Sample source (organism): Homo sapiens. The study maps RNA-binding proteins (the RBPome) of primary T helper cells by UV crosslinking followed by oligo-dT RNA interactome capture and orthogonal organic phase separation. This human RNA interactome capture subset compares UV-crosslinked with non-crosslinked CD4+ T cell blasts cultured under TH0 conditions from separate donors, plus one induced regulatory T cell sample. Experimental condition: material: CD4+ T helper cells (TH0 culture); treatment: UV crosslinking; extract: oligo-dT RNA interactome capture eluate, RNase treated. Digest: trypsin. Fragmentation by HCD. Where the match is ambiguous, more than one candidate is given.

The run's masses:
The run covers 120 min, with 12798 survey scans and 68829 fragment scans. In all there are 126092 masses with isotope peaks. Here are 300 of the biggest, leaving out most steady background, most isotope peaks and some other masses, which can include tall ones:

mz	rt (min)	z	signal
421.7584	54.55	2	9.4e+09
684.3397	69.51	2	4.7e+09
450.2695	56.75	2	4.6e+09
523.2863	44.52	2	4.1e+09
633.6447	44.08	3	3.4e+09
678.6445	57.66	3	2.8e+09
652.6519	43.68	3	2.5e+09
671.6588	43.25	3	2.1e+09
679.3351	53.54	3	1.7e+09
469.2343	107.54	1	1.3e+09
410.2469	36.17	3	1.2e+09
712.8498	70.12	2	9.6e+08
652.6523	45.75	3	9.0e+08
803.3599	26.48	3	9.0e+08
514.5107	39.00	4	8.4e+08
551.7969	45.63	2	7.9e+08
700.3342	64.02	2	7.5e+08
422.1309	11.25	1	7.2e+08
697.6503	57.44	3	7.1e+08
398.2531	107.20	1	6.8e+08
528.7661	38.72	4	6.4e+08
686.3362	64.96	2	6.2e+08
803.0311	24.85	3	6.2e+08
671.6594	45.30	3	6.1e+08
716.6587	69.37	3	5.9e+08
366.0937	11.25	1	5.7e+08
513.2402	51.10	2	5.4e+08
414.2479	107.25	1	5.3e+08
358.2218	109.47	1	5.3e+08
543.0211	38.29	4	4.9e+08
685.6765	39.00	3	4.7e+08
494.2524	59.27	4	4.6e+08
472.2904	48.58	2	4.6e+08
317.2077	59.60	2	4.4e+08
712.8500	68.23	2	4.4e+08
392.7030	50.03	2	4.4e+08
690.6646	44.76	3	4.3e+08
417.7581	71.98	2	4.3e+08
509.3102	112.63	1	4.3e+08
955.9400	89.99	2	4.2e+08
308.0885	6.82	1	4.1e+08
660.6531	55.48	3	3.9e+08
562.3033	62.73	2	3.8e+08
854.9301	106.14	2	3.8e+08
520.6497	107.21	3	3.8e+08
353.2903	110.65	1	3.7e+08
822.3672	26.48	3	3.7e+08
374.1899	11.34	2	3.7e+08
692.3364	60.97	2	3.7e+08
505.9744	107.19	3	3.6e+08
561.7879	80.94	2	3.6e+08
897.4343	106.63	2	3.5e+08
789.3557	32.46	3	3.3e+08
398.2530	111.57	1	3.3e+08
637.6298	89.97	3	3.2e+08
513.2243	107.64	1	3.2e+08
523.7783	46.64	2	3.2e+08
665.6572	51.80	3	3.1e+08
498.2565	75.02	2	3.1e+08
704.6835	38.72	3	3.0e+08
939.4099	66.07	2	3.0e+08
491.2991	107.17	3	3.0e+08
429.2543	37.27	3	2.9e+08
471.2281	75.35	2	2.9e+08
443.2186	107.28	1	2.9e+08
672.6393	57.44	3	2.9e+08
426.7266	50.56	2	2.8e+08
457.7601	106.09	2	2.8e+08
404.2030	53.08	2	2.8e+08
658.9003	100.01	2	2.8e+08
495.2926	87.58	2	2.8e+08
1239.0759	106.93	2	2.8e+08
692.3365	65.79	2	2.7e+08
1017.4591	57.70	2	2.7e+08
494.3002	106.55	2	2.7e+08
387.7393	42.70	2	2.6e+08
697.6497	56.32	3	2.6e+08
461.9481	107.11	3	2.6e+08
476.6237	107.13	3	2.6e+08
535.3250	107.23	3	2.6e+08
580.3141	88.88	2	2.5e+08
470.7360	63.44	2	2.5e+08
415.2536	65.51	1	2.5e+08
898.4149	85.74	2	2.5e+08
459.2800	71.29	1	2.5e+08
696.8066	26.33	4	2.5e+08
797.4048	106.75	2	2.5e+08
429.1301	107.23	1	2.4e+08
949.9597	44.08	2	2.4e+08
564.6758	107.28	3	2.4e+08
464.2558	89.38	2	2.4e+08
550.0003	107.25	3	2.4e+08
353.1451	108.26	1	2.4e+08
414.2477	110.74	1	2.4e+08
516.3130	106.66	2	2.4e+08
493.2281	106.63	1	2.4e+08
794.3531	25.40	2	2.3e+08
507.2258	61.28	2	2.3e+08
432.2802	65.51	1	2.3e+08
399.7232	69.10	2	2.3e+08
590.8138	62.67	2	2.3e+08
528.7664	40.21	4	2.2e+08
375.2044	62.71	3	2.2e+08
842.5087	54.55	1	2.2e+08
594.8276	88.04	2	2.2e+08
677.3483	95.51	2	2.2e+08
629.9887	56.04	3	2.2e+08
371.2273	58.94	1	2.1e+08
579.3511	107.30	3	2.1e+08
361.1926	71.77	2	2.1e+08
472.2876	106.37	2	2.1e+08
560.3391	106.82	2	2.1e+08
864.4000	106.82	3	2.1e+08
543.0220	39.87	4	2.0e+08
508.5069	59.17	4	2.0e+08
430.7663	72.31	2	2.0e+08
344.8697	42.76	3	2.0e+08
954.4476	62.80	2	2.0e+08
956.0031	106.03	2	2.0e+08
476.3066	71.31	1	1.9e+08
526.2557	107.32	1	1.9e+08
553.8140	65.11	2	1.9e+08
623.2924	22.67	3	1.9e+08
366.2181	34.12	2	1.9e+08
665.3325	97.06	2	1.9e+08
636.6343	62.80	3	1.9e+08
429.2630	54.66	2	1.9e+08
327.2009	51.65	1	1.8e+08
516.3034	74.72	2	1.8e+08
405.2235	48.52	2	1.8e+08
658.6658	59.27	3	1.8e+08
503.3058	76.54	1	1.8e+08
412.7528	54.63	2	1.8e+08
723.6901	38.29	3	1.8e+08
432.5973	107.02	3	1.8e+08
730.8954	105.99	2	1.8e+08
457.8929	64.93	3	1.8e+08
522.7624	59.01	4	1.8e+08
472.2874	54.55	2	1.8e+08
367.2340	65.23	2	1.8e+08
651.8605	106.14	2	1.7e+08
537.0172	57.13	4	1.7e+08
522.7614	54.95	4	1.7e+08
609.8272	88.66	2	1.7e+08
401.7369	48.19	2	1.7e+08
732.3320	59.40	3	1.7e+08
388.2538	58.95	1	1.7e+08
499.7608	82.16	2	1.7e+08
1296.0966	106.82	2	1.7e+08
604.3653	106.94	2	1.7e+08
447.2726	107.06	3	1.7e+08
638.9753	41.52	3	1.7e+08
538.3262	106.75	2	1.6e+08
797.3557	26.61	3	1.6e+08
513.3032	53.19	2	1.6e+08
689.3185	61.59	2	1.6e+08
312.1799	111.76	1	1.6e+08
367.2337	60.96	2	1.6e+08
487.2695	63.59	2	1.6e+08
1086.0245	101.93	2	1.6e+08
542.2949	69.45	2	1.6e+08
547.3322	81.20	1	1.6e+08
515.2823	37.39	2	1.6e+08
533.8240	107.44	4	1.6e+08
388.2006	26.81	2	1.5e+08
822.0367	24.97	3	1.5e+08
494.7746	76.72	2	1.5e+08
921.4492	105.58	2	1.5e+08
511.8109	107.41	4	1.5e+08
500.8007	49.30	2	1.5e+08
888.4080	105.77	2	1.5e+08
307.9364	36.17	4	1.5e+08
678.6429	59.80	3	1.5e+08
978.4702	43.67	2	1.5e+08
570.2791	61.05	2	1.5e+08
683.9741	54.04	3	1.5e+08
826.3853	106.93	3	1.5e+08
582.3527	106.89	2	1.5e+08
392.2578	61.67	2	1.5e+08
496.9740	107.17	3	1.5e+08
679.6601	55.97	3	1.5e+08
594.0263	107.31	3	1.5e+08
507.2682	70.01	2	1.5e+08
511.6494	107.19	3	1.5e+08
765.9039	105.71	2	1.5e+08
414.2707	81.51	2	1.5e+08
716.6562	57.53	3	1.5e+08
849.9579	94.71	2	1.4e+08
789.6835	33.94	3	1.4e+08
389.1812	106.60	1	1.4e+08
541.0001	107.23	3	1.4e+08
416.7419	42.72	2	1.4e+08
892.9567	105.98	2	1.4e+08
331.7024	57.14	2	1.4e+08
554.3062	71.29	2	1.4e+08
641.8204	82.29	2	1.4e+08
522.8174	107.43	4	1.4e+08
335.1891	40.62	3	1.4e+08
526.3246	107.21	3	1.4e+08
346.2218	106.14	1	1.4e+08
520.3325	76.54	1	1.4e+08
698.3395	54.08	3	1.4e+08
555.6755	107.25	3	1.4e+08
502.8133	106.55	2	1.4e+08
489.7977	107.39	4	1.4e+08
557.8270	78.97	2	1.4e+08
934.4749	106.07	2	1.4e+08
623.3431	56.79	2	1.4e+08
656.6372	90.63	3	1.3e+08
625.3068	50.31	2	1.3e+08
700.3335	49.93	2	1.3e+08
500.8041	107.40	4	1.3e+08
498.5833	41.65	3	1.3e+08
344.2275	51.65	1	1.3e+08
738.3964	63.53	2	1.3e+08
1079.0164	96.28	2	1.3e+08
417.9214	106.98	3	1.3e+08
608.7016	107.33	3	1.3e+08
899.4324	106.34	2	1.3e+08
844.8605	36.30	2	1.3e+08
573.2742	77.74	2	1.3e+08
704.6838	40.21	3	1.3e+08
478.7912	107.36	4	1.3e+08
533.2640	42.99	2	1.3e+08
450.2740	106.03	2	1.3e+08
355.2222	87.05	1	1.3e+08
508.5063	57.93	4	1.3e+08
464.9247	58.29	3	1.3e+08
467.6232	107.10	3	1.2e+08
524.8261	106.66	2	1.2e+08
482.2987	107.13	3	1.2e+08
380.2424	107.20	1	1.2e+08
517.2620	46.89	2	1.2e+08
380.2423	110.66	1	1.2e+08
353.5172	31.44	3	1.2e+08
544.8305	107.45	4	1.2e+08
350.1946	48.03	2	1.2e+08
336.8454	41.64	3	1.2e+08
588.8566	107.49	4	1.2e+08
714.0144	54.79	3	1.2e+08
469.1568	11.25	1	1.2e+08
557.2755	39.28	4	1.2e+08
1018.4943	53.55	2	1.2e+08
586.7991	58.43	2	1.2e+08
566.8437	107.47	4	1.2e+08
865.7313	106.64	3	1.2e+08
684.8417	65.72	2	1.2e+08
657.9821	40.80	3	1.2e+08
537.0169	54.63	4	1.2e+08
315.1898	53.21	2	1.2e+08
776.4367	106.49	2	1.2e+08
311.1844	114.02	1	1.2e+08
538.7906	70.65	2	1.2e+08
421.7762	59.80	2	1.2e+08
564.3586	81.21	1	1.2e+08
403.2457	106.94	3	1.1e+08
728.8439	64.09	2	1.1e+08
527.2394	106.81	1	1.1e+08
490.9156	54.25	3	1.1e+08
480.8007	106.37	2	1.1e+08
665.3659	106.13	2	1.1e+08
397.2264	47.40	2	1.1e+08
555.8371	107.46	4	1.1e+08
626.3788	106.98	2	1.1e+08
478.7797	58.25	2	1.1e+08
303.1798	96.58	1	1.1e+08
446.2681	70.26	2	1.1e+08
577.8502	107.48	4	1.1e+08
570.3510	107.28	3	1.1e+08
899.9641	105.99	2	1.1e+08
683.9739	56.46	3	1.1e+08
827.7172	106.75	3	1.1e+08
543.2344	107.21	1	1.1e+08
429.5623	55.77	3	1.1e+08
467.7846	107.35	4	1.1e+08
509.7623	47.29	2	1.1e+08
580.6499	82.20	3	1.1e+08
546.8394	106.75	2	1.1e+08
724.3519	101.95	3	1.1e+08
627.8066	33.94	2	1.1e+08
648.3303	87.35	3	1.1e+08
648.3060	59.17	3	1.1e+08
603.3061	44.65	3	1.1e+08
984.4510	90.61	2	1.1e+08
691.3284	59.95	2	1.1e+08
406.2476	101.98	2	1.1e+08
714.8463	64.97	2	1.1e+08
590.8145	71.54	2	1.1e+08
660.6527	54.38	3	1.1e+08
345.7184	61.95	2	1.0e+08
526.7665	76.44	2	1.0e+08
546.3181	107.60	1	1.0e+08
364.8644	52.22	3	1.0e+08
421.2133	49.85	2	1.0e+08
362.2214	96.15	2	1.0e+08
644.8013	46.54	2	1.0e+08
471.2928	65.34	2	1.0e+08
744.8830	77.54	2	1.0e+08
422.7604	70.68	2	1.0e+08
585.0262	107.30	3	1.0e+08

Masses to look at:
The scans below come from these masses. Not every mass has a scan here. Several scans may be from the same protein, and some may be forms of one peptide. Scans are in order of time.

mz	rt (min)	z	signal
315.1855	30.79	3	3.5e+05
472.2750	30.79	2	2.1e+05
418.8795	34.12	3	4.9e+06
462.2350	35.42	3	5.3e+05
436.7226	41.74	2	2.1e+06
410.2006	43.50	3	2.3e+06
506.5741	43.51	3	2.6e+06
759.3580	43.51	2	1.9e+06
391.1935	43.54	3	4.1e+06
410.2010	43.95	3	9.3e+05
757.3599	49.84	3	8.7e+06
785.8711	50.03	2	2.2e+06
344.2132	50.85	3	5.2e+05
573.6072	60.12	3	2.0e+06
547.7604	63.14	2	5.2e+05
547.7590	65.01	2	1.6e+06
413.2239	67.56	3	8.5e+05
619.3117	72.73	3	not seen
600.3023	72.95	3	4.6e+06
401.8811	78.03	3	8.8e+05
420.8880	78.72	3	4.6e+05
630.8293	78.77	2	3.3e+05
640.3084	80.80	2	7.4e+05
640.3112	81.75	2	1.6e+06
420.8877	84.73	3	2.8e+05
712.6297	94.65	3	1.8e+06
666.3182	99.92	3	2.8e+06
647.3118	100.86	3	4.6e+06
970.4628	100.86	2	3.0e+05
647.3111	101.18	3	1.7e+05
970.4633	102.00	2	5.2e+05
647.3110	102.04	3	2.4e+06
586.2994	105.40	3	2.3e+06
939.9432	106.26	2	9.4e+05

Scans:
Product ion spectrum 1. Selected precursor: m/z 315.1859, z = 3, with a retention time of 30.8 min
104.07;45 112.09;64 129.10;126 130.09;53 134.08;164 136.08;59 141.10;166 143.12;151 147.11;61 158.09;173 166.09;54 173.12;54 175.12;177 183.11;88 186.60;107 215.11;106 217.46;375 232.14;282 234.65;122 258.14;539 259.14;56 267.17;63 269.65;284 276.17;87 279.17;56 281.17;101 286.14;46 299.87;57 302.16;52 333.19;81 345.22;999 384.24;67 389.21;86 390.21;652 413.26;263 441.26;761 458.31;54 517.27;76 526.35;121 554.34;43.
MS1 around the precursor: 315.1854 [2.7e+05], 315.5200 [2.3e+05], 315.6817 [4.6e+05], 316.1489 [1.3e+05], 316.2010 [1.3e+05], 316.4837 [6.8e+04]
Sequence: RLGGGLGGTR
P(correct): 99%
Source protein: U1 small nuclear ribonucleoprotein 70 kDa (SNRNP70, P08621)
Explained peaks: 112.09 = immonium R-NH3, 158.09 = y1-NH3, 175.12 = y1, 186.60 = y4-H2O^2+, 276.17 = y2, 333.19 = y3, 384.24 = b4, 390.21 = y4, 413.26 = a5, 441.26 = b5, 526.35 = a6, 554.34 = b6

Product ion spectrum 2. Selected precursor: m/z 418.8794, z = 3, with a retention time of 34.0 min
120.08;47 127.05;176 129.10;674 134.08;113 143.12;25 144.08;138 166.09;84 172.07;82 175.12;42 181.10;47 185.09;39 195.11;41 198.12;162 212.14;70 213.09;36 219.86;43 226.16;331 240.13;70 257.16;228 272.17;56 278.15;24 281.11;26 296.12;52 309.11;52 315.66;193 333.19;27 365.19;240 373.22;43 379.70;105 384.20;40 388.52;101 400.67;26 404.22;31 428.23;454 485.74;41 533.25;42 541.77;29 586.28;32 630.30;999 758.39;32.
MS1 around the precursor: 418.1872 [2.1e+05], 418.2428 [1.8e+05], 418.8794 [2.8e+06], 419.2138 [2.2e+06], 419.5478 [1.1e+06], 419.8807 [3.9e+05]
Sequence: [Carbamidomethyl]-NIDPKPC[Carbamidomethyl]TPR
P(correct): 85%
Source protein: DAZ-associated protein 1 (DAZAP1, Q96EP5)
Explained peaks: 144.08 = a1, 172.07 = b1, 175.12 = y1, 185.09 = DP-CO internal, 213.09 = DP internal, 226.16 = PK internal, 257.16 = a2, 272.17 = y2, 315.66 = y5^2+, 373.22 = y3, 379.70 = y6^2+, 428.23 = y7^2+, 485.74 = y8^2+, 533.25 = y4, 630.30 = y5, 758.39 = y6

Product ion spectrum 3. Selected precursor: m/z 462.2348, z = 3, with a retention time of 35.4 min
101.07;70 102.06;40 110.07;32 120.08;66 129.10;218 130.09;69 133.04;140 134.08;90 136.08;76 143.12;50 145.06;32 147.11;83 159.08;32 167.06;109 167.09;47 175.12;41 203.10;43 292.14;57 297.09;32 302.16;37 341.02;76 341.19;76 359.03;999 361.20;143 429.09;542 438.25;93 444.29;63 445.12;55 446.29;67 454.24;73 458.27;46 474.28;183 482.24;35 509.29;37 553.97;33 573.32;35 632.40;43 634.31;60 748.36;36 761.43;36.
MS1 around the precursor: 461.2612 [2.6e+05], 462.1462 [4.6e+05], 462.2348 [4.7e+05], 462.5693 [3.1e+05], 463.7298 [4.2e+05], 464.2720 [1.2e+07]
Sequence: RGFLC[Carbamidomethyl]NQAPH[Carbamidomethyl]K
P(correct): 90%
Source protein: DNA dC->dU-editing enzyme APOBEC-3G (APOBEC3G, Q9HC16)
Explained peaks: 101.07 = immonium Q, 110.07 = immonium H, 120.08 = immonium F, 129.10 = y1-H2O, 130.09 = y1-NH3, 133.04 = immonium C(cam), 147.11 = y1, 341.19 = y2, 361.20 = b3, 438.25 = y3, 446.29 = a4, 474.28 = b4, 509.29 = y4, 634.31 = b5, 748.36 = b6

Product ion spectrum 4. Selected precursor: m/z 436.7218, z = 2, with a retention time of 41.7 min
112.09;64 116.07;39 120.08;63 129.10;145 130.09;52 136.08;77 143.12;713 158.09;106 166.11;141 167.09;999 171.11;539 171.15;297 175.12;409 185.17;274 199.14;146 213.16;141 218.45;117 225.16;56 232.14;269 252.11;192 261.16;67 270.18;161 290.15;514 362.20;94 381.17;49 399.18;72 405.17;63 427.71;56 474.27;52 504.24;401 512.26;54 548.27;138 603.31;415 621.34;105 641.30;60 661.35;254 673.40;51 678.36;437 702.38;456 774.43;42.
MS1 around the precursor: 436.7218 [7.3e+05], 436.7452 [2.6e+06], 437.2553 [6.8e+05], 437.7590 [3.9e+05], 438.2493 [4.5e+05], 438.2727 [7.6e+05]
Sequence: H[Carbamidomethyl]GFLEGR
P(correct): 80%
Competing matches: [Carbamidomethyl]-HGFLEGR (10%)
The peaks do not settle the modification site.
Source protein: DNA dC->dU-editing enzyme APOBEC-3G (APOBEC3G, Q9HC16)
Explained peaks, taking the likeliest candidate: 112.09 = immonium R-NH3, 120.08 = immonium F, 158.09 = y1-NH3, 167.09 = a1, 175.12 = y1, 232.14 = y2, 252.11 = b2, 381.17 = b3-H2O, 399.18 = b3, 427.71 = p-H2O^2+, 474.27 = y4, 512.26 = b4, 621.34 = y5, 641.30 = b5, 678.36 = y6

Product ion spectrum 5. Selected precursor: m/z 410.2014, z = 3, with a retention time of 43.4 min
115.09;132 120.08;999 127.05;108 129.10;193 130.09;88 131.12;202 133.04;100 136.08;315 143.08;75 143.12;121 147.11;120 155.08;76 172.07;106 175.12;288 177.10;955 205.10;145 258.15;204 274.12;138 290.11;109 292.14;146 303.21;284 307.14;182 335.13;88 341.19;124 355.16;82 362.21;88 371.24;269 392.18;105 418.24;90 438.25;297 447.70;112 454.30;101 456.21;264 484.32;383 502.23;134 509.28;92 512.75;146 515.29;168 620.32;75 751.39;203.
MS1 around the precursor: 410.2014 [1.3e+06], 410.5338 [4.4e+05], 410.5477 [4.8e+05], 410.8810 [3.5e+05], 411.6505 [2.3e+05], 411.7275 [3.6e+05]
Relative to scan 3, this peptide measures about 156.10 Da lighter. Shared peaks include scan 3's y1, y2, y3 and y4. Moved by the same mass: that scan's b3 to 205.10 (b2 here).
Sequence: GFLC[Carbamidomethyl]NQAPH[Carbamidomethyl]K
P(correct): 90%
Source protein: DNA dC->dU-editing enzyme APOBEC-3G (APOBEC3G, Q9HC16)
Explained peaks: 120.08 = immonium F, 129.10 = y1-H2O, 130.09 = y1-NH3, 133.04 = immonium C(cam), 147.11 = y1, 177.10 = a2, 205.10 = b2, 274.12 = LC[Carbamidomethyl] internal, 292.14 = PH[Carbamidomethyl] internal, 341.19 = y2, 438.25 = y3, 447.70 = y7-NH3^2+, 456.21 = y7^2+, 509.28 = y4, 512.75 = y8^2+, 620.32 = y5-NH3, 751.39 = y6

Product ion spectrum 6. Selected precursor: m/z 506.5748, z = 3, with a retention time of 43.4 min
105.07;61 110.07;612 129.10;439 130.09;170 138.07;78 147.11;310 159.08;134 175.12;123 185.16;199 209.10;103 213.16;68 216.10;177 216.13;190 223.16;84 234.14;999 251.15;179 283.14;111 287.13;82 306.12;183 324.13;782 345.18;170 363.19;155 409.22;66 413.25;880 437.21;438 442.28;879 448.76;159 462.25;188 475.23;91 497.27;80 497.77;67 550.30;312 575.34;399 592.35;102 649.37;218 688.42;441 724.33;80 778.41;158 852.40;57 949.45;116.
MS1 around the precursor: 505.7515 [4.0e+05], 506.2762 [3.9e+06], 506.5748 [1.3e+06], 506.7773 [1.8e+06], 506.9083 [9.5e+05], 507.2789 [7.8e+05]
Sequence: SQAPGQPGASQW[Trp->Kynurenin]GSR
P(correct): 35%
Source protein: DAZ-associated protein 1 (DAZAP1, Q96EP5), if the peptide is right
Explained peaks: 175.12 = y1, 216.10 = b2, 287.13 = b3, 475.23 = y9^2+, 724.33 = y6, 852.40 = y8, 949.45 = y9

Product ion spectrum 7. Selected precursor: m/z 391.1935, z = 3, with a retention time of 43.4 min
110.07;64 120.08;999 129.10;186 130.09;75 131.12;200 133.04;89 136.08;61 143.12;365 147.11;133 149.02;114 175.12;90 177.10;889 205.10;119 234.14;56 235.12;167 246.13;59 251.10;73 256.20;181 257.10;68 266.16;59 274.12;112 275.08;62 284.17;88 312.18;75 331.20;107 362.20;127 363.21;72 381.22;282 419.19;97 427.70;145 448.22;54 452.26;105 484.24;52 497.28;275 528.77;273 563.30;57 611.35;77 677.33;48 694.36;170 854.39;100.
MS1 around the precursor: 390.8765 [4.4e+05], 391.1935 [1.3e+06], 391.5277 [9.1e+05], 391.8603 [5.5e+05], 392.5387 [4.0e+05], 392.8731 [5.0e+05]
Against scan 5, this peptide measures about 57.02 Da lighter. The peaks in common include scan 5's b2 and y1. Shifted by that mass, divided by the ion's charge: that scan's y2 to 284.17, y3 to 381.22, y4 to 452.26, y6 to 694.36, y7^2+ to 427.70.
Sequence: GFLC[Carbamidomethyl]NQAPHK
P(correct): 99%
Source protein: DNA dC->dU-editing enzyme APOBEC-3G (APOBEC3G, Q9HC16)
Explained peaks: 110.07 = immonium H, 120.08 = immonium F, 129.10 = y1-H2O, 130.09 = y1-NH3, 133.04 = immonium C(cam), 147.11 = y1, 177.10 = a2, 205.10 = b2, 235.12 = PH internal, 246.13 = LC[Carbamidomethyl]-CO internal, 266.16 = y2-H2O, 274.12 = LC[Carbamidomethyl] internal, 275.08 = C[Carbamidomethyl]N internal, 284.17 = y2, 363.21 = y3-H2O, 381.22 = y3, 419.19 = y7-NH3^2+, 427.70 = y7^2+, 452.26 = y4, 484.24 = y8^2+, 563.30 = y5-NH3, 677.33 = y6-NH3, 694.36 = y6, 854.39 = y7

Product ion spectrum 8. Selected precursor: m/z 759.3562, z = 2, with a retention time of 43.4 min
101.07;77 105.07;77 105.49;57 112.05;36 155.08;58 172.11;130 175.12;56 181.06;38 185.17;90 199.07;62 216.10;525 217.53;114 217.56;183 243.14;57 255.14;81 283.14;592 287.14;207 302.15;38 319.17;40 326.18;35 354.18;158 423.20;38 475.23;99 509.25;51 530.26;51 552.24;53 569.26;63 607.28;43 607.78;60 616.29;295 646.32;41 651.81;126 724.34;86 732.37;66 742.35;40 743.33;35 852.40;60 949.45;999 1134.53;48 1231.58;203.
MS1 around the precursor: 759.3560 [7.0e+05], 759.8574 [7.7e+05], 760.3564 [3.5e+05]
Sequence: SQAPGQPGASQW[Trp->Kynurenin]GSR
P(correct): 90%
Source protein: DAZ-associated protein 1 (DAZAP1, Q96EP5)
Explained peaks: 101.07 = immonium Q, 155.08 = PG internal, 175.12 = y1, 199.07 = b2-NH3, 216.10 = b2, 283.14 = PGQ internal, 287.14 = b3, 302.15 = y3-NH3, 319.17 = y3, 354.18 = QAPG internal, 423.20 = b5-H2O, 475.23 = y9^2+, 509.25 = y4, 530.26 = y10-H2O^2+, 552.24 = b6-NH3, 569.26 = b6, 607.28 = y12-H2O^2+, 607.78 = y12-NH3^2+, 616.29 = y12^2+, 651.81 = y13^2+, 724.34 = y6, 852.40 = y8, 949.45 = y9, 1134.53 = y11, 1231.58 = y12

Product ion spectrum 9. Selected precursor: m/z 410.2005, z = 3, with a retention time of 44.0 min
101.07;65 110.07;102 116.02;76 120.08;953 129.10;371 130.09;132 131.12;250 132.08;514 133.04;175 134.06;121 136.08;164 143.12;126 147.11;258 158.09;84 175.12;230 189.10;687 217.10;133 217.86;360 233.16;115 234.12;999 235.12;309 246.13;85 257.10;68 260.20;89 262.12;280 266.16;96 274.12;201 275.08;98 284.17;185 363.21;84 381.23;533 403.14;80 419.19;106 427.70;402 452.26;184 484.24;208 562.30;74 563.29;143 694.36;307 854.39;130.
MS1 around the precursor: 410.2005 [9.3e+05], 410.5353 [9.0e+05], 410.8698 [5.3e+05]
Relative to scan 7, this peptide measures about 57.02 Da heavier. Shared peaks include scan 7's y1, y2, y3, y4, y6, y7, y7^2+ and y8^2+. Moved by the same mass: that scan's b2 to 262.12.
Sequence: [Carbamidomethyl]-GFLC[Carbamidomethyl]NQAPHK
P(correct): 70%
Source protein: DNA dC->dU-editing enzyme APOBEC-3G (APOBEC3G, Q9HC16), if the peptide is right
Explained peaks: 101.07 = immonium Q, 110.07 = immonium H, 120.08 = immonium F, 129.10 = y1-H2O, 130.09 = y1-NH3, 133.04 = immonium C(cam), 147.11 = y1, 234.12 = a2, 235.12 = PH internal, 246.13 = LC[Carbamidomethyl]-CO internal, 262.12 = b2, 266.16 = y2-H2O, 274.12 = LC[Carbamidomethyl] internal, 275.08 = C[Carbamidomethyl]N internal, 284.17 = y2, 363.21 = y3-H2O, 381.23 = y3, 403.14 = C[Carbamidomethyl]NQ internal, 419.19 = y7-NH3^2+, 427.70 = y7^2+, 452.26 = y4, 484.24 = y8^2+, 563.29 = y5-NH3, 694.36 = y6, 854.39 = y7

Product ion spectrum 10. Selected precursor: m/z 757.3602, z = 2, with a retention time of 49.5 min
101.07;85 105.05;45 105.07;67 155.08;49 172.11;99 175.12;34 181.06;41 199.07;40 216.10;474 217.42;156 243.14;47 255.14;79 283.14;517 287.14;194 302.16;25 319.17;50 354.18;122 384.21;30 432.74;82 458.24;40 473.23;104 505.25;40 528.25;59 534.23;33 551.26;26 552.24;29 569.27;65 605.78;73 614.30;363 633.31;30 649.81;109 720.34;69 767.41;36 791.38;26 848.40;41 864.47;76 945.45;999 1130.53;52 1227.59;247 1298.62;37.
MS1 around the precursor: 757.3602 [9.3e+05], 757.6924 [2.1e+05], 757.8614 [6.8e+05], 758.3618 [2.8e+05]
Against scan 8, this peptide measures about 3.99 Da lighter. Shared peaks include that scan's b2, b3, b6, y1 and y3. Shifted by that mass, divided by the ion's charge: scan 8's y4 to 505.25, y6 to 720.34, y8 to 848.40, y9 to 945.45, y9^2+ to 473.23.
Sequence: SQAPGQPGASQWGSR
P(correct): 99%
Source protein: DAZ-associated protein 1 (DAZAP1, Q96EP5)
Explained peaks: 101.07 = immonium Q, 155.08 = PG internal, 175.12 = y1, 199.07 = b2-NH3, 216.10 = b2, 283.14 = PGQ internal, 287.14 = b3, 319.17 = y3, 354.18 = QAPG internal, 473.23 = y9^2+, 505.25 = y4, 528.25 = y10-H2O^2+, 551.26 = b6-H2O, 552.24 = b6-NH3, 569.27 = b6, 605.78 = y12-NH3^2+, 614.30 = y12^2+, 633.31 = y5, 649.81 = y13^2+, 720.34 = y6, 791.38 = y7, 848.40 = y8, 945.45 = y9, 1130.53 = y11, 1227.59 = y12, 1298.62 = y13

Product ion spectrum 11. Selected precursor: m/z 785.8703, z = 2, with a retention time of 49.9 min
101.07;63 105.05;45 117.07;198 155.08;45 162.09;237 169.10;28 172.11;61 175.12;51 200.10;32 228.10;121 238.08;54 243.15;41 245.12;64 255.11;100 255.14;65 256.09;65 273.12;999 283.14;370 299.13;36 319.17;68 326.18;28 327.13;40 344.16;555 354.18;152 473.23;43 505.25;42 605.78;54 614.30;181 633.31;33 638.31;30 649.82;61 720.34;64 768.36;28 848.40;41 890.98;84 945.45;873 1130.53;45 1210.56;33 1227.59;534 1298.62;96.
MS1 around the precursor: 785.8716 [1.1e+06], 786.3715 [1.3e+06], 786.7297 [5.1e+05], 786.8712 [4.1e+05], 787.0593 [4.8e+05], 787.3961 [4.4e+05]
Relative to scan 10, the neutral mass is about 57.02 Da heavier. The peaks in common include that scan's y8, y9, y9^2+, y11, y12, y12^2+, y13 and y13^2+. Shifted by that mass: that scan's b2 to 273.12, b3 to 344.16.
Sequence: [Carbamidomethyl]-SQAPGQPGASQWGSR
P(correct): 70%
Source protein: DAZ-associated protein 1 (DAZAP1, Q96EP5), if the peptide is right
Explained peaks: 101.07 = immonium Q, 117.07 = a1, 155.08 = PG internal, 169.10 = AP internal, 172.11 = QA-CO internal, 175.12 = y1, 200.10 = QA internal, 245.12 = a2, 255.11 = b2-H2O, 256.09 = b2-NH3, 273.12 = b2, 283.14 = PGQ internal, 319.17 = y3, 327.13 = b3-NH3, 344.16 = b3, 354.18 = QAPG internal, 473.23 = y9^2+, 505.25 = y4, 605.78 = y12-NH3^2+, 614.30 = y12^2+, 633.31 = y5, 649.82 = y13^2+, 720.34 = y6, 848.40 = y8, 945.45 = y9, 1130.53 = y11, 1210.56 = y12-NH3, 1227.59 = y12, 1298.62 = y13

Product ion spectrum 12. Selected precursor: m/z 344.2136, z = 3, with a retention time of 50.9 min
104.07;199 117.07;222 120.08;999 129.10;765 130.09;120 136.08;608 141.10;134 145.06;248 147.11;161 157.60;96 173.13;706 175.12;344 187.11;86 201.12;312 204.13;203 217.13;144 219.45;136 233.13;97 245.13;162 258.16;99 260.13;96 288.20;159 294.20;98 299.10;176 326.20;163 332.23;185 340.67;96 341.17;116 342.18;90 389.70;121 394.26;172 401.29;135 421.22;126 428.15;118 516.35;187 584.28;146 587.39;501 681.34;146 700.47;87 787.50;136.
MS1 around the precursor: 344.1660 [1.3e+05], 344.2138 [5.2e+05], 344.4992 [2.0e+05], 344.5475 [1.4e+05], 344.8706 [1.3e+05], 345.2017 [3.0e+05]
Sequence: SGVSLAALK[Carbamidomethyl]K
P(correct): 70%
Source protein: Histone H1.2 (H1-2, P16403) (or a close relative), if the peptide is right
Explained peaks: 117.07 = a2, 129.10 = y1-H2O, 130.09 = y1-NH3, 145.06 = b2, 147.11 = y1, 294.20 = y5^2+, 332.23 = y2, 394.26 = y7^2+, 516.35 = y4, 587.39 = y5, 700.47 = y6, 787.50 = y7

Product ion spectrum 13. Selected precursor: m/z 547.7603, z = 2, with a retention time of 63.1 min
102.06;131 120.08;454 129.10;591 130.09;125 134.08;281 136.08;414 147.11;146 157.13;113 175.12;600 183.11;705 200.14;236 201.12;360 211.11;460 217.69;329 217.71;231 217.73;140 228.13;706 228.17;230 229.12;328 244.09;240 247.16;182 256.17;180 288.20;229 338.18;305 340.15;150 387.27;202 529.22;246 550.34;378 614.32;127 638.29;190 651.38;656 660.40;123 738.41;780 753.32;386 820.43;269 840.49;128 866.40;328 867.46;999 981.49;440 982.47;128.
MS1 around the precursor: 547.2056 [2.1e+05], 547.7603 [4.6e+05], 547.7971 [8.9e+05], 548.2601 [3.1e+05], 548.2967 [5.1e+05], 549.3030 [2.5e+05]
Sequence: LDLDQD[Carbamidomethyl]YR
P(correct): 70%
Source protein: DNA dC->dU-editing enzyme APOBEC-3G (APOBEC3G, Q9HC16), if the peptide is right
Explained peaks: 136.08 = immonium Y, 175.12 = y1, 201.12 = a2, 211.11 = b2-H2O, 229.12 = b2, 338.18 = y2, 529.22 = LDQD[Carbamidomethyl] internal, 638.29 = y4, 753.32 = y5, 866.40 = y6

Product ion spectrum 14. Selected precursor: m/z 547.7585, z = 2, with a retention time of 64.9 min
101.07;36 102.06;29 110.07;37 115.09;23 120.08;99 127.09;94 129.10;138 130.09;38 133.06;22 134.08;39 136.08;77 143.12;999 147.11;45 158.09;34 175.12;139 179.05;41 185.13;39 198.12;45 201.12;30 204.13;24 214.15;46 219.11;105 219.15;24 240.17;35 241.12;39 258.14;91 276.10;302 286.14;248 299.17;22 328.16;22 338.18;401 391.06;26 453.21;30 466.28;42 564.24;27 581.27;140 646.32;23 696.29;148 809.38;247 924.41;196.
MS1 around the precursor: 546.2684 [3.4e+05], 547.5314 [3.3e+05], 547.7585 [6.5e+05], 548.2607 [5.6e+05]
Sequence: [Carbamidomethyl]-LDLDQDYR
P(correct): 85%
Source protein: DNA dC->dU-editing enzyme APOBEC-3G (APOBEC3G, Q9HC16)
Explained peaks: 101.07 = immonium Q, 136.08 = immonium Y, 143.12 = a1, 158.09 = y1-NH3, 175.12 = y1, 258.14 = a2, 286.14 = b2, 338.18 = y2, 453.21 = y3, 564.24 = y4-NH3, 581.27 = y4, 696.29 = y5, 809.38 = y6, 924.41 = y7

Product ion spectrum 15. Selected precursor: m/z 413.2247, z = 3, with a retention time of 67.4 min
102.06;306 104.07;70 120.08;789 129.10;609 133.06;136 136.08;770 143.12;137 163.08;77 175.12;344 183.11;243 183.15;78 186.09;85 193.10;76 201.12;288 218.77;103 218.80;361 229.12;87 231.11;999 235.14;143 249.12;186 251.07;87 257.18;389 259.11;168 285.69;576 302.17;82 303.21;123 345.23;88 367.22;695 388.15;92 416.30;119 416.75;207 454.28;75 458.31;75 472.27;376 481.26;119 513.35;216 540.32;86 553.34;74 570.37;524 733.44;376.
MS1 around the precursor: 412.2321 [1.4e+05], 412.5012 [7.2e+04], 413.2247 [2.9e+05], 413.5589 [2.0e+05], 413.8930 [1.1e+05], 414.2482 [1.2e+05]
Sequence: EFEVYGPIKR
P(correct): 99%
Source protein: U1 small nuclear ribonucleoprotein 70 kDa (SNRNP70, P08621)
Explained peaks: 102.06 = a1, 120.08 = immonium F, 136.08 = immonium Y, 175.12 = y1, 201.12 = EV-CO internal, 229.12 = EV internal, 249.12 = a2, 257.18 = y4^2+, 259.11 = b2-H2O, 285.69 = y5^2+, 303.21 = y2, 367.22 = y6^2+, 388.15 = b3-H2O, 416.30 = y3, 416.75 = y7^2+, 472.27 = y8-H2O^2+, 513.35 = y4, 553.34 = y5-NH3, 570.37 = y5, 733.44 = y6

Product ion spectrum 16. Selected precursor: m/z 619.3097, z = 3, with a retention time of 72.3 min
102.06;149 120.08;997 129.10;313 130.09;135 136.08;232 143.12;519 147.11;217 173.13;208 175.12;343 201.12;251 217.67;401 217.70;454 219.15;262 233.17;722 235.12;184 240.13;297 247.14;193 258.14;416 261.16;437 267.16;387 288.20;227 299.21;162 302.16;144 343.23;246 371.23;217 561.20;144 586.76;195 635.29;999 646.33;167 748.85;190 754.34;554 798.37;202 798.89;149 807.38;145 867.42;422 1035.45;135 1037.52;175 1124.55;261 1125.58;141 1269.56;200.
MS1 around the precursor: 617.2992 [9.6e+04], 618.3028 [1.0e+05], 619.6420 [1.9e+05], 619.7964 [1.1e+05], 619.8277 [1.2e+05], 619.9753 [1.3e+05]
Sequence: IFVGGIPHNC[Carbamidomethyl]GE[Carbamidomethyl]TELR
P(correct): 20%
Competing matches: IFVGGIPHNC[Carbamidomethyl]GETE[Carbamidomethyl]LR (20%)
The peaks do not settle the modification site.
Source protein: DAZ-associated protein 1 (DAZAP1, Q96EP5), if the peptide is right
Explained peaks, taking the likeliest candidate: 102.06 = immonium E, 120.08 = immonium F, 175.12 = y1, 233.17 = a2, 261.16 = b2, 288.20 = y2, 586.76 = y9^2+, 635.29 = y10^2+, 748.85 = y13^2+, 798.37 = y14^2+, 1035.45 = y8, 1269.56 = y10

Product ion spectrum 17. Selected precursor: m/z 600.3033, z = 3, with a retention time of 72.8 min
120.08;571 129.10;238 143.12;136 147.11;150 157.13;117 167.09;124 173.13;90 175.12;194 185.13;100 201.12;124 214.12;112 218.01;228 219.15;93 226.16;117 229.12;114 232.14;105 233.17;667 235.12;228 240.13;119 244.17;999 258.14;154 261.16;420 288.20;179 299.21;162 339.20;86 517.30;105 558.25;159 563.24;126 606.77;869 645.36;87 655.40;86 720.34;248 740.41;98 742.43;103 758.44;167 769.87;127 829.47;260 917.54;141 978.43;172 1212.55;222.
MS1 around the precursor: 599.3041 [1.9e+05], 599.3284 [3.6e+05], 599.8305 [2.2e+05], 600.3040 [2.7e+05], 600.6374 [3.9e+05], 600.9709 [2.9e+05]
Sequence: IFVGGIPHNC[Carbamidomethyl]GETELR
P(correct): 90%
Source protein: DAZ-associated protein 1 (DAZAP1, Q96EP5)
Explained peaks: 120.08 = immonium F, 175.12 = y1, 214.12 = VGG internal, 233.17 = a2, 235.12 = PH internal, 261.16 = b2, 288.20 = y2, 558.25 = y9^2+, 606.77 = y10^2+, 720.34 = y13^2+, 769.87 = y14^2+, 978.43 = y8, 1212.55 = y10

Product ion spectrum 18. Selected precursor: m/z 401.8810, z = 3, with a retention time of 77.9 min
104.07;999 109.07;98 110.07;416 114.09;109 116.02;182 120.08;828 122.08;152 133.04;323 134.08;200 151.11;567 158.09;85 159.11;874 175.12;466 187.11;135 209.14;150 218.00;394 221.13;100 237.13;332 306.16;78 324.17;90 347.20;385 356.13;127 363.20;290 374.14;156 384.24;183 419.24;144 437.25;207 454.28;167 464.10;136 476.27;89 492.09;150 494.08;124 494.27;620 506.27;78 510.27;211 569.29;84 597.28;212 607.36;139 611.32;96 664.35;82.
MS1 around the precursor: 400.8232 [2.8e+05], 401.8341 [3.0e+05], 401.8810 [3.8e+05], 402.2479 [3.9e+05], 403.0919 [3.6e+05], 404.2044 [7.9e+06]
Sequence: HVSLC[Carbamidomethyl]IFTAR
P(correct): 99%
Source protein: DNA dC->dU-editing enzyme APOBEC-3G (APOBEC3G, Q9HC16)
Explained peaks: 110.07 = immonium H, 120.08 = immonium F, 133.04 = immonium C(cam), 158.09 = y1-NH3, 159.11 = VS-CO internal, 175.12 = y1, 187.11 = VS internal, 209.14 = a2, 237.13 = b2, 306.16 = b3-H2O, 324.17 = b3, 347.20 = y3, 419.24 = b4-H2O, 437.25 = b4, 476.27 = y4-H2O, 494.27 = y4, 569.29 = a5, 597.28 = b5, 607.36 = y5

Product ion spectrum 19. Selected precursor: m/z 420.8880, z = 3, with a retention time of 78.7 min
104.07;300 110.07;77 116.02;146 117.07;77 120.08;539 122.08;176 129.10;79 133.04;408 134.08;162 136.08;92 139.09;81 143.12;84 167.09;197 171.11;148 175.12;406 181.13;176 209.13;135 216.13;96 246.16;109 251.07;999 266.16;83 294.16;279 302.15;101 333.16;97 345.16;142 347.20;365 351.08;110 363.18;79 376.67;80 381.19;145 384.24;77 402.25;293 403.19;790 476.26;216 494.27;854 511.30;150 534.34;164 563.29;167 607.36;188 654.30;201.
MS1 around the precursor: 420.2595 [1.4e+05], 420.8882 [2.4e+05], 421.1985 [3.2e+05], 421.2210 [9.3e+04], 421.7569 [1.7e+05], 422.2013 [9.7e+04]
Relative to scan 18, the neutral mass is about 57.02 Da heavier. The peaks in common include scan 18's y1, y3 and y5. Moved by the same mass: that scan's b2 to 294.16, b3 to 381.19, b4 to 494.27, b5 to 654.30.
Sequence: H[Carbamidomethyl]VSLC[Carbamidomethyl]IFTAR
P(correct): 65%
Competing matches: [Carbamidomethyl]-HVSLC[Carbamidomethyl]IFTAR (10%)
The peaks do not settle the modification site.
Source protein: DNA dC->dU-editing enzyme APOBEC-3G (APOBEC3G, Q9HC16), if the peptide is right
Explained peaks, taking the likeliest candidate: 110.07 = immonium H, 120.08 = immonium F, 133.04 = immonium C(cam), 167.09 = a1, 175.12 = y1, 246.16 = y2, 266.16 = a2, 294.16 = b2, 347.20 = y3, 363.18 = b3-H2O, 381.19 = b3, 476.26 = b4-H2O, 494.27 = b4, 607.36 = y5, 654.30 = b5

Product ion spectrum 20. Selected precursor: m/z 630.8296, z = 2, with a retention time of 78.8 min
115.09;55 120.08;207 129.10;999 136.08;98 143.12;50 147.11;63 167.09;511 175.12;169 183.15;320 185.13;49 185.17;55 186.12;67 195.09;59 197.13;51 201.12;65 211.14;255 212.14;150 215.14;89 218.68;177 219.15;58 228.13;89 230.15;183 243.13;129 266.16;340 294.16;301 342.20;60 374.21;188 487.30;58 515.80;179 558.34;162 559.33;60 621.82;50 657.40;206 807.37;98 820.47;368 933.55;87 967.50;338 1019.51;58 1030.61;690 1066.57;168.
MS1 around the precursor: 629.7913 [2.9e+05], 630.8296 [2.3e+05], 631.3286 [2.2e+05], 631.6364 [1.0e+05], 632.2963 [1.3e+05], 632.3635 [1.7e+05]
Sequence: H[Carbamidomethyl]VSLC[Carbamidomethyl]IFTAR
P(correct): 35%
Source protein: DNA dC->dU-editing enzyme APOBEC-3G (APOBEC3G, Q9HC16), if the peptide is right
Explained peaks: 120.08 = immonium F, 167.09 = a1, 175.12 = y1, 266.16 = a2, 294.16 = b2, 621.82 = p-H2O^2+, 967.50 = y8, 1066.57 = y9

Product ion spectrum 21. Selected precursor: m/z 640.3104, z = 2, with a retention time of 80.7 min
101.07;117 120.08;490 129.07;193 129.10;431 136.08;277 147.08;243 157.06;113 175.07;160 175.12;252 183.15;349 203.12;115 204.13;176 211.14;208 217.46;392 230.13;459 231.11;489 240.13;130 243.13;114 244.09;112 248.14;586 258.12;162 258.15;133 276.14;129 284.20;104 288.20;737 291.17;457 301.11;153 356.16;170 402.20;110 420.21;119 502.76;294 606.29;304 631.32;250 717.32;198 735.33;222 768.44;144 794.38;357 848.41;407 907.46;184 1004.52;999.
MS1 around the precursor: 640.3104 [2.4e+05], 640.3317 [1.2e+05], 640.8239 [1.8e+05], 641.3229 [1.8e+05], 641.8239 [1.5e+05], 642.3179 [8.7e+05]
Sequence: no reliable match

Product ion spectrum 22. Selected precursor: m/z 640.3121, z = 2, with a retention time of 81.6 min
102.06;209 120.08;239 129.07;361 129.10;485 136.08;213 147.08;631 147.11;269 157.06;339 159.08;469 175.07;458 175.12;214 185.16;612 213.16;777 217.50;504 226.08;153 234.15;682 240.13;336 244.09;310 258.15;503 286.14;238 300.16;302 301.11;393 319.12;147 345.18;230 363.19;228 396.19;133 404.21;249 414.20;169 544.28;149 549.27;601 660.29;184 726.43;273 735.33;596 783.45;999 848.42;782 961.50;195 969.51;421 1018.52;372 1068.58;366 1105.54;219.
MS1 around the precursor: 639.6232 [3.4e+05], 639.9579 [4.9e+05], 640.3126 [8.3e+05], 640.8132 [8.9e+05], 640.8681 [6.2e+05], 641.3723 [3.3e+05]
Sequence: SSSGLLE[Carbamidomethyl]WESK
P(correct): 75%
Source protein: Heterogeneous nuclear ribonucleoprotein L (HNRNPL, P14866), if the peptide is right
Explained peaks: 102.06 = immonium E, 129.10 = y1-H2O, 147.08 = a2, 147.11 = y1, 157.06 = b2-H2O, 175.07 = b2, 234.15 = y2, 240.13 = SGL-H2O internal, 244.09 = b3-H2O, 258.15 = SGL internal, 300.16 = LE[Carbamidomethyl] internal, 301.11 = b4-H2O, 319.12 = b4, 345.18 = y3-H2O, 363.19 = y3, 414.20 = b5-H2O, 544.28 = y9-H2O^2+, 549.27 = y4, 735.33 = y5, 848.42 = y6, 961.50 = y7, 1018.52 = y8, 1105.54 = y9

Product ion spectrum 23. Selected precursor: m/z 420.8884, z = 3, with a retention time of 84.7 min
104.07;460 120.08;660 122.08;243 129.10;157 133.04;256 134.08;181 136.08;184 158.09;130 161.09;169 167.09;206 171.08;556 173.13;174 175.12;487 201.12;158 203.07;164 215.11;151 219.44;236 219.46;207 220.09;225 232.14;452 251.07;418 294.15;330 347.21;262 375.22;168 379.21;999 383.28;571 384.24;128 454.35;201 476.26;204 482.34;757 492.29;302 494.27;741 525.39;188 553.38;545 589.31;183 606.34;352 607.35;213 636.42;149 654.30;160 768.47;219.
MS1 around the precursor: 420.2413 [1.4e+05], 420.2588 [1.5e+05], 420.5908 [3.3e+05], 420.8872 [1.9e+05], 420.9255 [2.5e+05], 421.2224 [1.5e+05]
Compared with scan 18, the neutral mass is about 57.02 Da heavier. Recurring here: that scan's y1, y3 and y5. Moved by the same mass: scan 18's b2 to 294.15, b4 to 494.27, b5 to 654.30.
Sequence: H[Carbamidomethyl]VSLC[Carbamidomethyl]IFTAR
P(correct): 65%
Source protein: DNA dC->dU-editing enzyme APOBEC-3G (APOBEC3G, Q9HC16), if the peptide is right
Explained peaks: 120.08 = immonium F, 133.04 = immonium C(cam), 158.09 = y1-NH3, 167.09 = a1, 175.12 = y1, 294.15 = b2, 347.21 = y3, 476.26 = b4-H2O, 494.27 = b4, 607.35 = y5, 654.30 = b5

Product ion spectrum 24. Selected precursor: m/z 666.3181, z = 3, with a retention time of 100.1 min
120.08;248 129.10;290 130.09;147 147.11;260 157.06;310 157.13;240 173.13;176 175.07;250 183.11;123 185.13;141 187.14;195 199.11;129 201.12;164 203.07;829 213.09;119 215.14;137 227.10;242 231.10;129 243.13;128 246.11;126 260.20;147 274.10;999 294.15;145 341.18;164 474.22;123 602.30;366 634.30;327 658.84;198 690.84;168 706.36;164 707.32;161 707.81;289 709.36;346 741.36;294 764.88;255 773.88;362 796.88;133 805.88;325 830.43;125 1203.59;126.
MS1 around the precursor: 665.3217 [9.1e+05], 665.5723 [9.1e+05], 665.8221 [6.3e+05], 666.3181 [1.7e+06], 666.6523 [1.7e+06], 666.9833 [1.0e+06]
Sequence: SDALETLGFLNHYQM[Oxidation]KN
P(correct): 90%
Source protein: Heterogeneous nuclear ribonucleoprotein L (HNRNPL, P14866)
Explained peaks: 120.08 = immonium F, 175.07 = a2, 203.07 = b2, 246.11 = a3, 274.10 = b3, 602.30 = y10-CH4SO^2+, 634.30 = y10^2+, 658.84 = y11-CH4SO^2+, 690.84 = y11^2+, 709.36 = y12-CH4SO^2+, 741.36 = y12^2+, 773.88 = y13-CH4SO^2+, 796.88 = y13-H2O^2+, 805.88 = y13^2+, 1203.59 = y10-CH4SO

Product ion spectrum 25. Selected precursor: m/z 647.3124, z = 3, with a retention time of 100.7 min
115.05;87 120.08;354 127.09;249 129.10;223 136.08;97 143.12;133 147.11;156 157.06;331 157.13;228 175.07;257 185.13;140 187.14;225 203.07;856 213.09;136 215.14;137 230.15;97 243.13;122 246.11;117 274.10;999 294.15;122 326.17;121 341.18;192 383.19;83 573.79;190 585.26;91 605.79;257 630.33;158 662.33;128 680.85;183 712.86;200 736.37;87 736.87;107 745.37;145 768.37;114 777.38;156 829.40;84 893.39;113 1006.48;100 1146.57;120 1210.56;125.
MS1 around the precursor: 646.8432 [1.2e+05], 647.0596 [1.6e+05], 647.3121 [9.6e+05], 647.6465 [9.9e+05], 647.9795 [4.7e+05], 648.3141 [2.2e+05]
Compared with scan 24, the neutral mass is about 57.02 Da lighter. Recurring here: scan 24's b2 and b3. Moved by the same mass, divided by the ion's charge: that scan's y10^2+ to 605.79 (y9^2+ here), y11^2+ to 662.33 (y10^2+ here), y12^2+ to 712.86 (y11^2+ here), y13^2+ to 777.38 (y12^2+ here).
Sequence: SDALETLGFLNH[Carbamidomethyl]YQM[Oxidation]K
P(correct): 75%
Source protein: Heterogeneous nuclear ribonucleoprotein L (HNRNPL, P14866), if the peptide is right
Explained peaks: 120.08 = immonium F, 129.10 = y1-H2O, 136.08 = immonium Y, 147.11 = y1, 157.13 = AL-CO internal, 175.07 = a2, 185.13 = AL internal, 187.14 = TL-CO internal, 203.07 = b2, 215.14 = TL internal, 230.15 = y2-CH4SO, 243.13 = LE internal, 246.11 = a3, 274.10 = b3, 294.15 = y2, 573.79 = y9-CH4SO^2+, 585.26 = y4, 605.79 = y9^2+, 630.33 = y10-CH4SO^2+, 662.33 = y10^2+, 680.85 = y11-CH4SO^2+, 712.86 = y11^2+, 745.37 = y12-CH4SO^2+, 768.37 = y12-H2O^2+, 777.38 = y12^2+, 893.39 = y6, 1006.48 = y7, 1146.57 = y9-CH4SO, 1210.56 = y9

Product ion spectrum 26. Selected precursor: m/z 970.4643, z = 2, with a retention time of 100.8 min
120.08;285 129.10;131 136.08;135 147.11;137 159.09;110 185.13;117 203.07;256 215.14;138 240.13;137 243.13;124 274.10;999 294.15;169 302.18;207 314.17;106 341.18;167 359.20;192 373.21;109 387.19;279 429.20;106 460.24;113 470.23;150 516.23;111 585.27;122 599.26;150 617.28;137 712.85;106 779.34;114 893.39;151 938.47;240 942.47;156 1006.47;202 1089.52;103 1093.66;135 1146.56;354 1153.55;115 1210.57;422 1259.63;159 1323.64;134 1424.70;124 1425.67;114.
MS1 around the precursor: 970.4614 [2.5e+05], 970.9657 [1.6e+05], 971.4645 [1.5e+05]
Against scan 24, this peptide measures about 57.02 Da lighter. Shared peaks include scan 24's b2 and b3. Shifted by that mass, divided by the ion's charge: scan 24's y12^2+ to 712.85 (y11^2+ here).
Sequence: SDALETLGFLNH[Carbamidomethyl]YQM[Oxidation]K
P(correct): 90%
Source protein: Heterogeneous nuclear ribonucleoprotein L (HNRNPL, P14866)
Explained peaks: 120.08 = immonium F, 129.10 = y1-H2O, 136.08 = immonium Y, 147.11 = y1, 185.13 = AL internal, 203.07 = b2, 215.14 = TL internal, 243.13 = LE internal, 274.10 = b3, 294.15 = y2, 314.17 = ALE internal, 387.19 = b4, 429.20 = DALE internal, 516.23 = b5, 585.27 = y4, 599.26 = b6-H2O, 617.28 = b6, 712.85 = y11^2+, 779.34 = y5, 893.39 = y6, 938.47 = p-CH4SO^2+, 942.47 = y7-CH4SO, 1006.47 = y7, 1146.56 = y9-CH4SO, 1153.55 = y8, 1210.57 = y9, 1323.64 = y10, 1424.70 = y11

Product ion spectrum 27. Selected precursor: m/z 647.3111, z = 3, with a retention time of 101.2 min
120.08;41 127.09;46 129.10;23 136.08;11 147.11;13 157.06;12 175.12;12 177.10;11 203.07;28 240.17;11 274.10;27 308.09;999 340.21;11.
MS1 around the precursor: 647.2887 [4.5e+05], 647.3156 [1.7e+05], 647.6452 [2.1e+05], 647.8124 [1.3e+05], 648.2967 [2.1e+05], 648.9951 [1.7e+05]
Sequence: SDALETLGFLNH[Carbamidomethyl]YQM[Oxidation]K
P(correct): 25%
Competing matches: SDALE[Carbamidomethyl]TLGFLNHYQM[Oxidation]K (10%)
The peaks do not settle the modification site.
Source protein: Heterogeneous nuclear ribonucleoprotein L (HNRNPL, P14866), if the peptide is right
Explained peaks, taking the likeliest candidate: 120.08 = immonium F, 129.10 = y1-H2O, 136.08 = immonium Y, 147.11 = y1, 203.07 = b2, 274.10 = b3

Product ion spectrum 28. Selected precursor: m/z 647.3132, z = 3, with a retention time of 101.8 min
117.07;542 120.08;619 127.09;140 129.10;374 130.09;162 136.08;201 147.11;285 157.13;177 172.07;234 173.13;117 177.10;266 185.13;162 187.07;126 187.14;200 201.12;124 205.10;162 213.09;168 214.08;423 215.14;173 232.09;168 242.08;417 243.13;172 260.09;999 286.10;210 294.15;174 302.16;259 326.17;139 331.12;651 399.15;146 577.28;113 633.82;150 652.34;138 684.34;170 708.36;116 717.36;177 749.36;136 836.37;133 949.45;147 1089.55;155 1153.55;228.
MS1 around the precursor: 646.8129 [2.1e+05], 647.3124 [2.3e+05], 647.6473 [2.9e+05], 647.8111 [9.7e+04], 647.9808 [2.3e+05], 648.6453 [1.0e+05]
Sequence: [Carbamidomethyl]-SDALETLGFLNHYQM[Oxidation]K
P(correct): 70%
Source protein: Heterogeneous nuclear ribonucleoprotein L (HNRNPL, P14866), if the peptide is right
Explained peaks: 117.07 = a1, 120.08 = immonium F, 129.10 = y1-H2O, 130.09 = y1-NH3, 136.08 = immonium Y, 147.11 = y1, 157.13 = AL-CO internal, 177.10 = GF-CO internal, 185.13 = AL internal, 187.07 = DA internal, 187.14 = TL-CO internal, 205.10 = GF internal, 215.14 = TL internal, 232.09 = a2, 242.08 = b2-H2O, 243.13 = LE internal, 260.09 = b2, 294.15 = y2, 331.12 = b3, 577.28 = y9^2+, 633.82 = y10^2+, 684.34 = y11^2+, 836.37 = y6, 949.45 = y7, 1089.55 = y9-CH4SO, 1153.55 = y9

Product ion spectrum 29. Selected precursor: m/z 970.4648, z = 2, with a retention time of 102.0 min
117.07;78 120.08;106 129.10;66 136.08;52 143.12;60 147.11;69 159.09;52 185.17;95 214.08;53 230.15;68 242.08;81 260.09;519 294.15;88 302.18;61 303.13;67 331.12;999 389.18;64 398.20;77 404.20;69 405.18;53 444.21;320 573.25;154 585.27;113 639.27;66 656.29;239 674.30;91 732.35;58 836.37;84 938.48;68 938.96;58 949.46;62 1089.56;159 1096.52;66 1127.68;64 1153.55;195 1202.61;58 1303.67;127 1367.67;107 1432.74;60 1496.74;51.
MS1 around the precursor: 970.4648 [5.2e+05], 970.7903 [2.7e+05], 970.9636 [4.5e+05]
Same precursor as scan 26. A modification may sit on another residue here, which would move the fragments between the two sites. The peaks in common include that scan's y1, y2 and y4.
Sequence: [Carbamidomethyl]-SDALETLGFLNHYQM[Oxidation]K
P(correct): 70%
Source protein: Heterogeneous nuclear ribonucleoprotein L (HNRNPL, P14866), if the peptide is right
Explained peaks: 117.07 = a1, 120.08 = immonium F, 129.10 = y1-H2O, 136.08 = immonium Y, 147.11 = y1, 230.15 = y2-CH4SO, 242.08 = b2-H2O, 260.09 = b2, 294.15 = y2, 303.13 = a3, 331.12 = b3, 404.20 = y3-H2O, 405.18 = y3-NH3, 444.21 = b4, 573.25 = b5, 585.27 = y4, 656.29 = b6-H2O, 674.30 = b6, 836.37 = y6, 949.46 = y7, 1096.52 = y8, 1153.55 = y9, 1367.67 = y11, 1496.74 = y12

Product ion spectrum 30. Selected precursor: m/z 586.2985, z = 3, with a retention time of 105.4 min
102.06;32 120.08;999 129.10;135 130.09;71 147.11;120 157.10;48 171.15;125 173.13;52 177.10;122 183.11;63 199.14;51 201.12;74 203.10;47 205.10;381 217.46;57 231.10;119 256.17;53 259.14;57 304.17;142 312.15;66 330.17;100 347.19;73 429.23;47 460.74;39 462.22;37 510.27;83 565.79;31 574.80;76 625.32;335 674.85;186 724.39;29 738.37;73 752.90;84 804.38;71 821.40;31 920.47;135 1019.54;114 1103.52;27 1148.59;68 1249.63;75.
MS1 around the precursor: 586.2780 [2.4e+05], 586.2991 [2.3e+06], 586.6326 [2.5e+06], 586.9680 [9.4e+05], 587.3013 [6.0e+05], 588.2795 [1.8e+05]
Sequence: FGVVTE[Carbamidomethyl]VVMIYDAEK
P(correct): 25%
Competing matches: FGVVTEVVM[Carbamidomethyl]IYDAEK (5%)
The peaks do not settle the modification site.
Source protein: DAZ-associated protein 1 (DAZAP1, Q96EP5), if the peptide is right
Explained peaks, taking the likeliest candidate: 102.06 = immonium E, 120.08 = immonium F, 129.10 = y1-H2O, 130.09 = y1-NH3, 147.11 = y1, 157.10 = GV internal, 171.15 = VV-CO internal, 173.13 = VT-CO internal, 177.10 = a2, 183.11 = VT-H2O internal, 199.14 = VV internal, 201.12 = VT internal, 205.10 = b2, 256.17 = GVV internal, 304.17 = b3, 330.17 = y3-NH3, 347.19 = y3, 462.22 = y4, 738.37 = y6

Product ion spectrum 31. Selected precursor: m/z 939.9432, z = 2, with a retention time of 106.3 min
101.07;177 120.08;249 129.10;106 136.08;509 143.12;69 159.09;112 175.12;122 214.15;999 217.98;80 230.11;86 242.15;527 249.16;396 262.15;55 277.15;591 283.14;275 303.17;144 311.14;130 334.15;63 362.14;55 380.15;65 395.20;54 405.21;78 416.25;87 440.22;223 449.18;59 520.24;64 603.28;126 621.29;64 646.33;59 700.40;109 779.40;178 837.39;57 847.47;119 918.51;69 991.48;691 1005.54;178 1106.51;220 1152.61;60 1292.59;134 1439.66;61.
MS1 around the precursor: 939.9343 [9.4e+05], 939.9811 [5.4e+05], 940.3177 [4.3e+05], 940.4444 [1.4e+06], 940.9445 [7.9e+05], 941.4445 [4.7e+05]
Sequence: LYYFWDPDYQEALR
P(correct): 90%
Source protein: DNA dC->dU-editing enzyme APOBEC-3G (APOBEC3G, Q9HC16)
Explained peaks: 101.07 = immonium Q, 120.08 = immonium F, 136.08 = immonium Y, 159.09 = immonium W, 175.12 = y1, 249.16 = a2, 277.15 = b2, 283.14 = YF-CO internal, 311.14 = YF internal, 334.15 = FW internal, 440.22 = b3, 449.18 = FWD internal, 779.40 = y6, 991.48 = y8, 1106.51 = y9, 1292.59 = y10, 1439.66 = y11

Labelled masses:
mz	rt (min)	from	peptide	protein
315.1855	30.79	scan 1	RLGGGLGGTR	SNRNP70
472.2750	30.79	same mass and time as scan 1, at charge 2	RLGGGLGGTR	SNRNP70
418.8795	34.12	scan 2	[Carbamidomethyl]-NIDPKPC[Carbamidomethyl]TPR	DAZAP1
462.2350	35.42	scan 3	RGFLC[Carbamidomethyl]NQAPH[Carbamidomethyl]K	APOBEC3G
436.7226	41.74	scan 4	H[Carbamidomethyl]GFLEGR (site uncertain)	APOBEC3G
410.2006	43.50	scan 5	GFLC[Carbamidomethyl]NQAPH[Carbamidomethyl]K	APOBEC3G
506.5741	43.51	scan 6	SQAPGQPGASQW[Trp->Kynurenin]GSR (only a guess)	DAZAP1, if the peptide is right
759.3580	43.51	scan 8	SQAPGQPGASQW[Trp->Kynurenin]GSR	DAZAP1
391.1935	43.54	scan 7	GFLC[Carbamidomethyl]NQAPHK	APOBEC3G
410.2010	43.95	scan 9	[Carbamidomethyl]-GFLC[Carbamidomethyl]NQAPHK (uncertain)	APOBEC3G, if the peptide is right
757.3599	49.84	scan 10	SQAPGQPGASQWGSR	DAZAP1
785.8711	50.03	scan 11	[Carbamidomethyl]-SQAPGQPGASQWGSR (uncertain)	DAZAP1, if the peptide is right
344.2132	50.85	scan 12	SGVSLAALK[Carbamidomethyl]K (uncertain)	H1-2 (or a close relative), if the peptide is right
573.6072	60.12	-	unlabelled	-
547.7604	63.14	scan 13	LDLDQD[Carbamidomethyl]YR (uncertain)	APOBEC3G, if the peptide is right
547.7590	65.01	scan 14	[Carbamidomethyl]-LDLDQDYR	APOBEC3G
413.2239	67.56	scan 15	EFEVYGPIKR	SNRNP70
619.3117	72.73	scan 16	IFVGGIPHNC[Carbamidomethyl]GE[Carbamidomethyl]TELR (only a guess)	DAZAP1, if the peptide is right
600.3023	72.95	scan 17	IFVGGIPHNC[Carbamidomethyl]GETELR	DAZAP1
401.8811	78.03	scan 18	HVSLC[Carbamidomethyl]IFTAR	APOBEC3G
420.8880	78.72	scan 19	H[Carbamidomethyl]VSLC[Carbamidomethyl]IFTAR (uncertain)	APOBEC3G, if the peptide is right
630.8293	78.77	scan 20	H[Carbamidomethyl]VSLC[Carbamidomethyl]IFTAR (only a guess)	APOBEC3G, if the peptide is right
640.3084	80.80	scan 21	unlabelled	-
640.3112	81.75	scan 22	SSSGLLE[Carbamidomethyl]WESK (uncertain)	HNRNPL, if the peptide is right
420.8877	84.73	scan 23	H[Carbamidomethyl]VSLC[Carbamidomethyl]IFTAR (uncertain)	APOBEC3G, if the peptide is right
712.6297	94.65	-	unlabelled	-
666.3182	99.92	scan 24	SDALETLGFLNHYQM[Oxidation]KN	HNRNPL
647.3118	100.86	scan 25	SDALETLGFLNH[Carbamidomethyl]YQM[Oxidation]K (uncertain)	HNRNPL, if the peptide is right
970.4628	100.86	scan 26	SDALETLGFLNH[Carbamidomethyl]YQM[Oxidation]K	HNRNPL
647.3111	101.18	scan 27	SDALETLGFLNH[Carbamidomethyl]YQM[Oxidation]K (only a guess)	HNRNPL, if the peptide is right
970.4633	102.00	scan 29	[Carbamidomethyl]-SDALETLGFLNHYQM[Oxidation]K (uncertain)	HNRNPL, if the peptide is right
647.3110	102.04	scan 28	[Carbamidomethyl]-SDALETLGFLNHYQM[Oxidation]K (uncertain)	HNRNPL, if the peptide is right
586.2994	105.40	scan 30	FGVVTE[Carbamidomethyl]VVMIYDAEK (only a guess)	DAZAP1, if the peptide is right
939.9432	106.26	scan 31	LYYFWDPDYQEALR	APOBEC3G

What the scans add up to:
- Scans 1 and 15: 2 peptides of U1 small nuclear ribonucleoprotein 70 kDa (SNRNP70, P08621). These scans cover residues 122-131 and 191-200 of its 437 residues.
- Scans 2, 8, 10 and 17: 3 peptides of DAZ-associated protein 1 (DAZAP1, Q96EP5). These scans cover residues 79-88, 115-130 and 195-209 of its 407 residues. Scans 6, 11, 16 and 30 may belong here too.
- Scans 3, 4, 5, 7, 14, 18 and 31: 6 peptides of DNA dC->dU-editing enzyme APOBEC-3G (APOBEC3G, Q9HC16). These scans cover residues 123-136, 239-256, 271-278 and 304-313 of its 384 residues. Scans 9, 13, 19, 20 and 23 may belong here too.
- Scans 24 and 26: 2 peptides of Heterogeneous nuclear ribonucleoprotein L (HNRNPL, P14866). These scans cover residues 553-569 of its 589 residues. Scans 22, 25, 27, 28 and 29 may belong here too.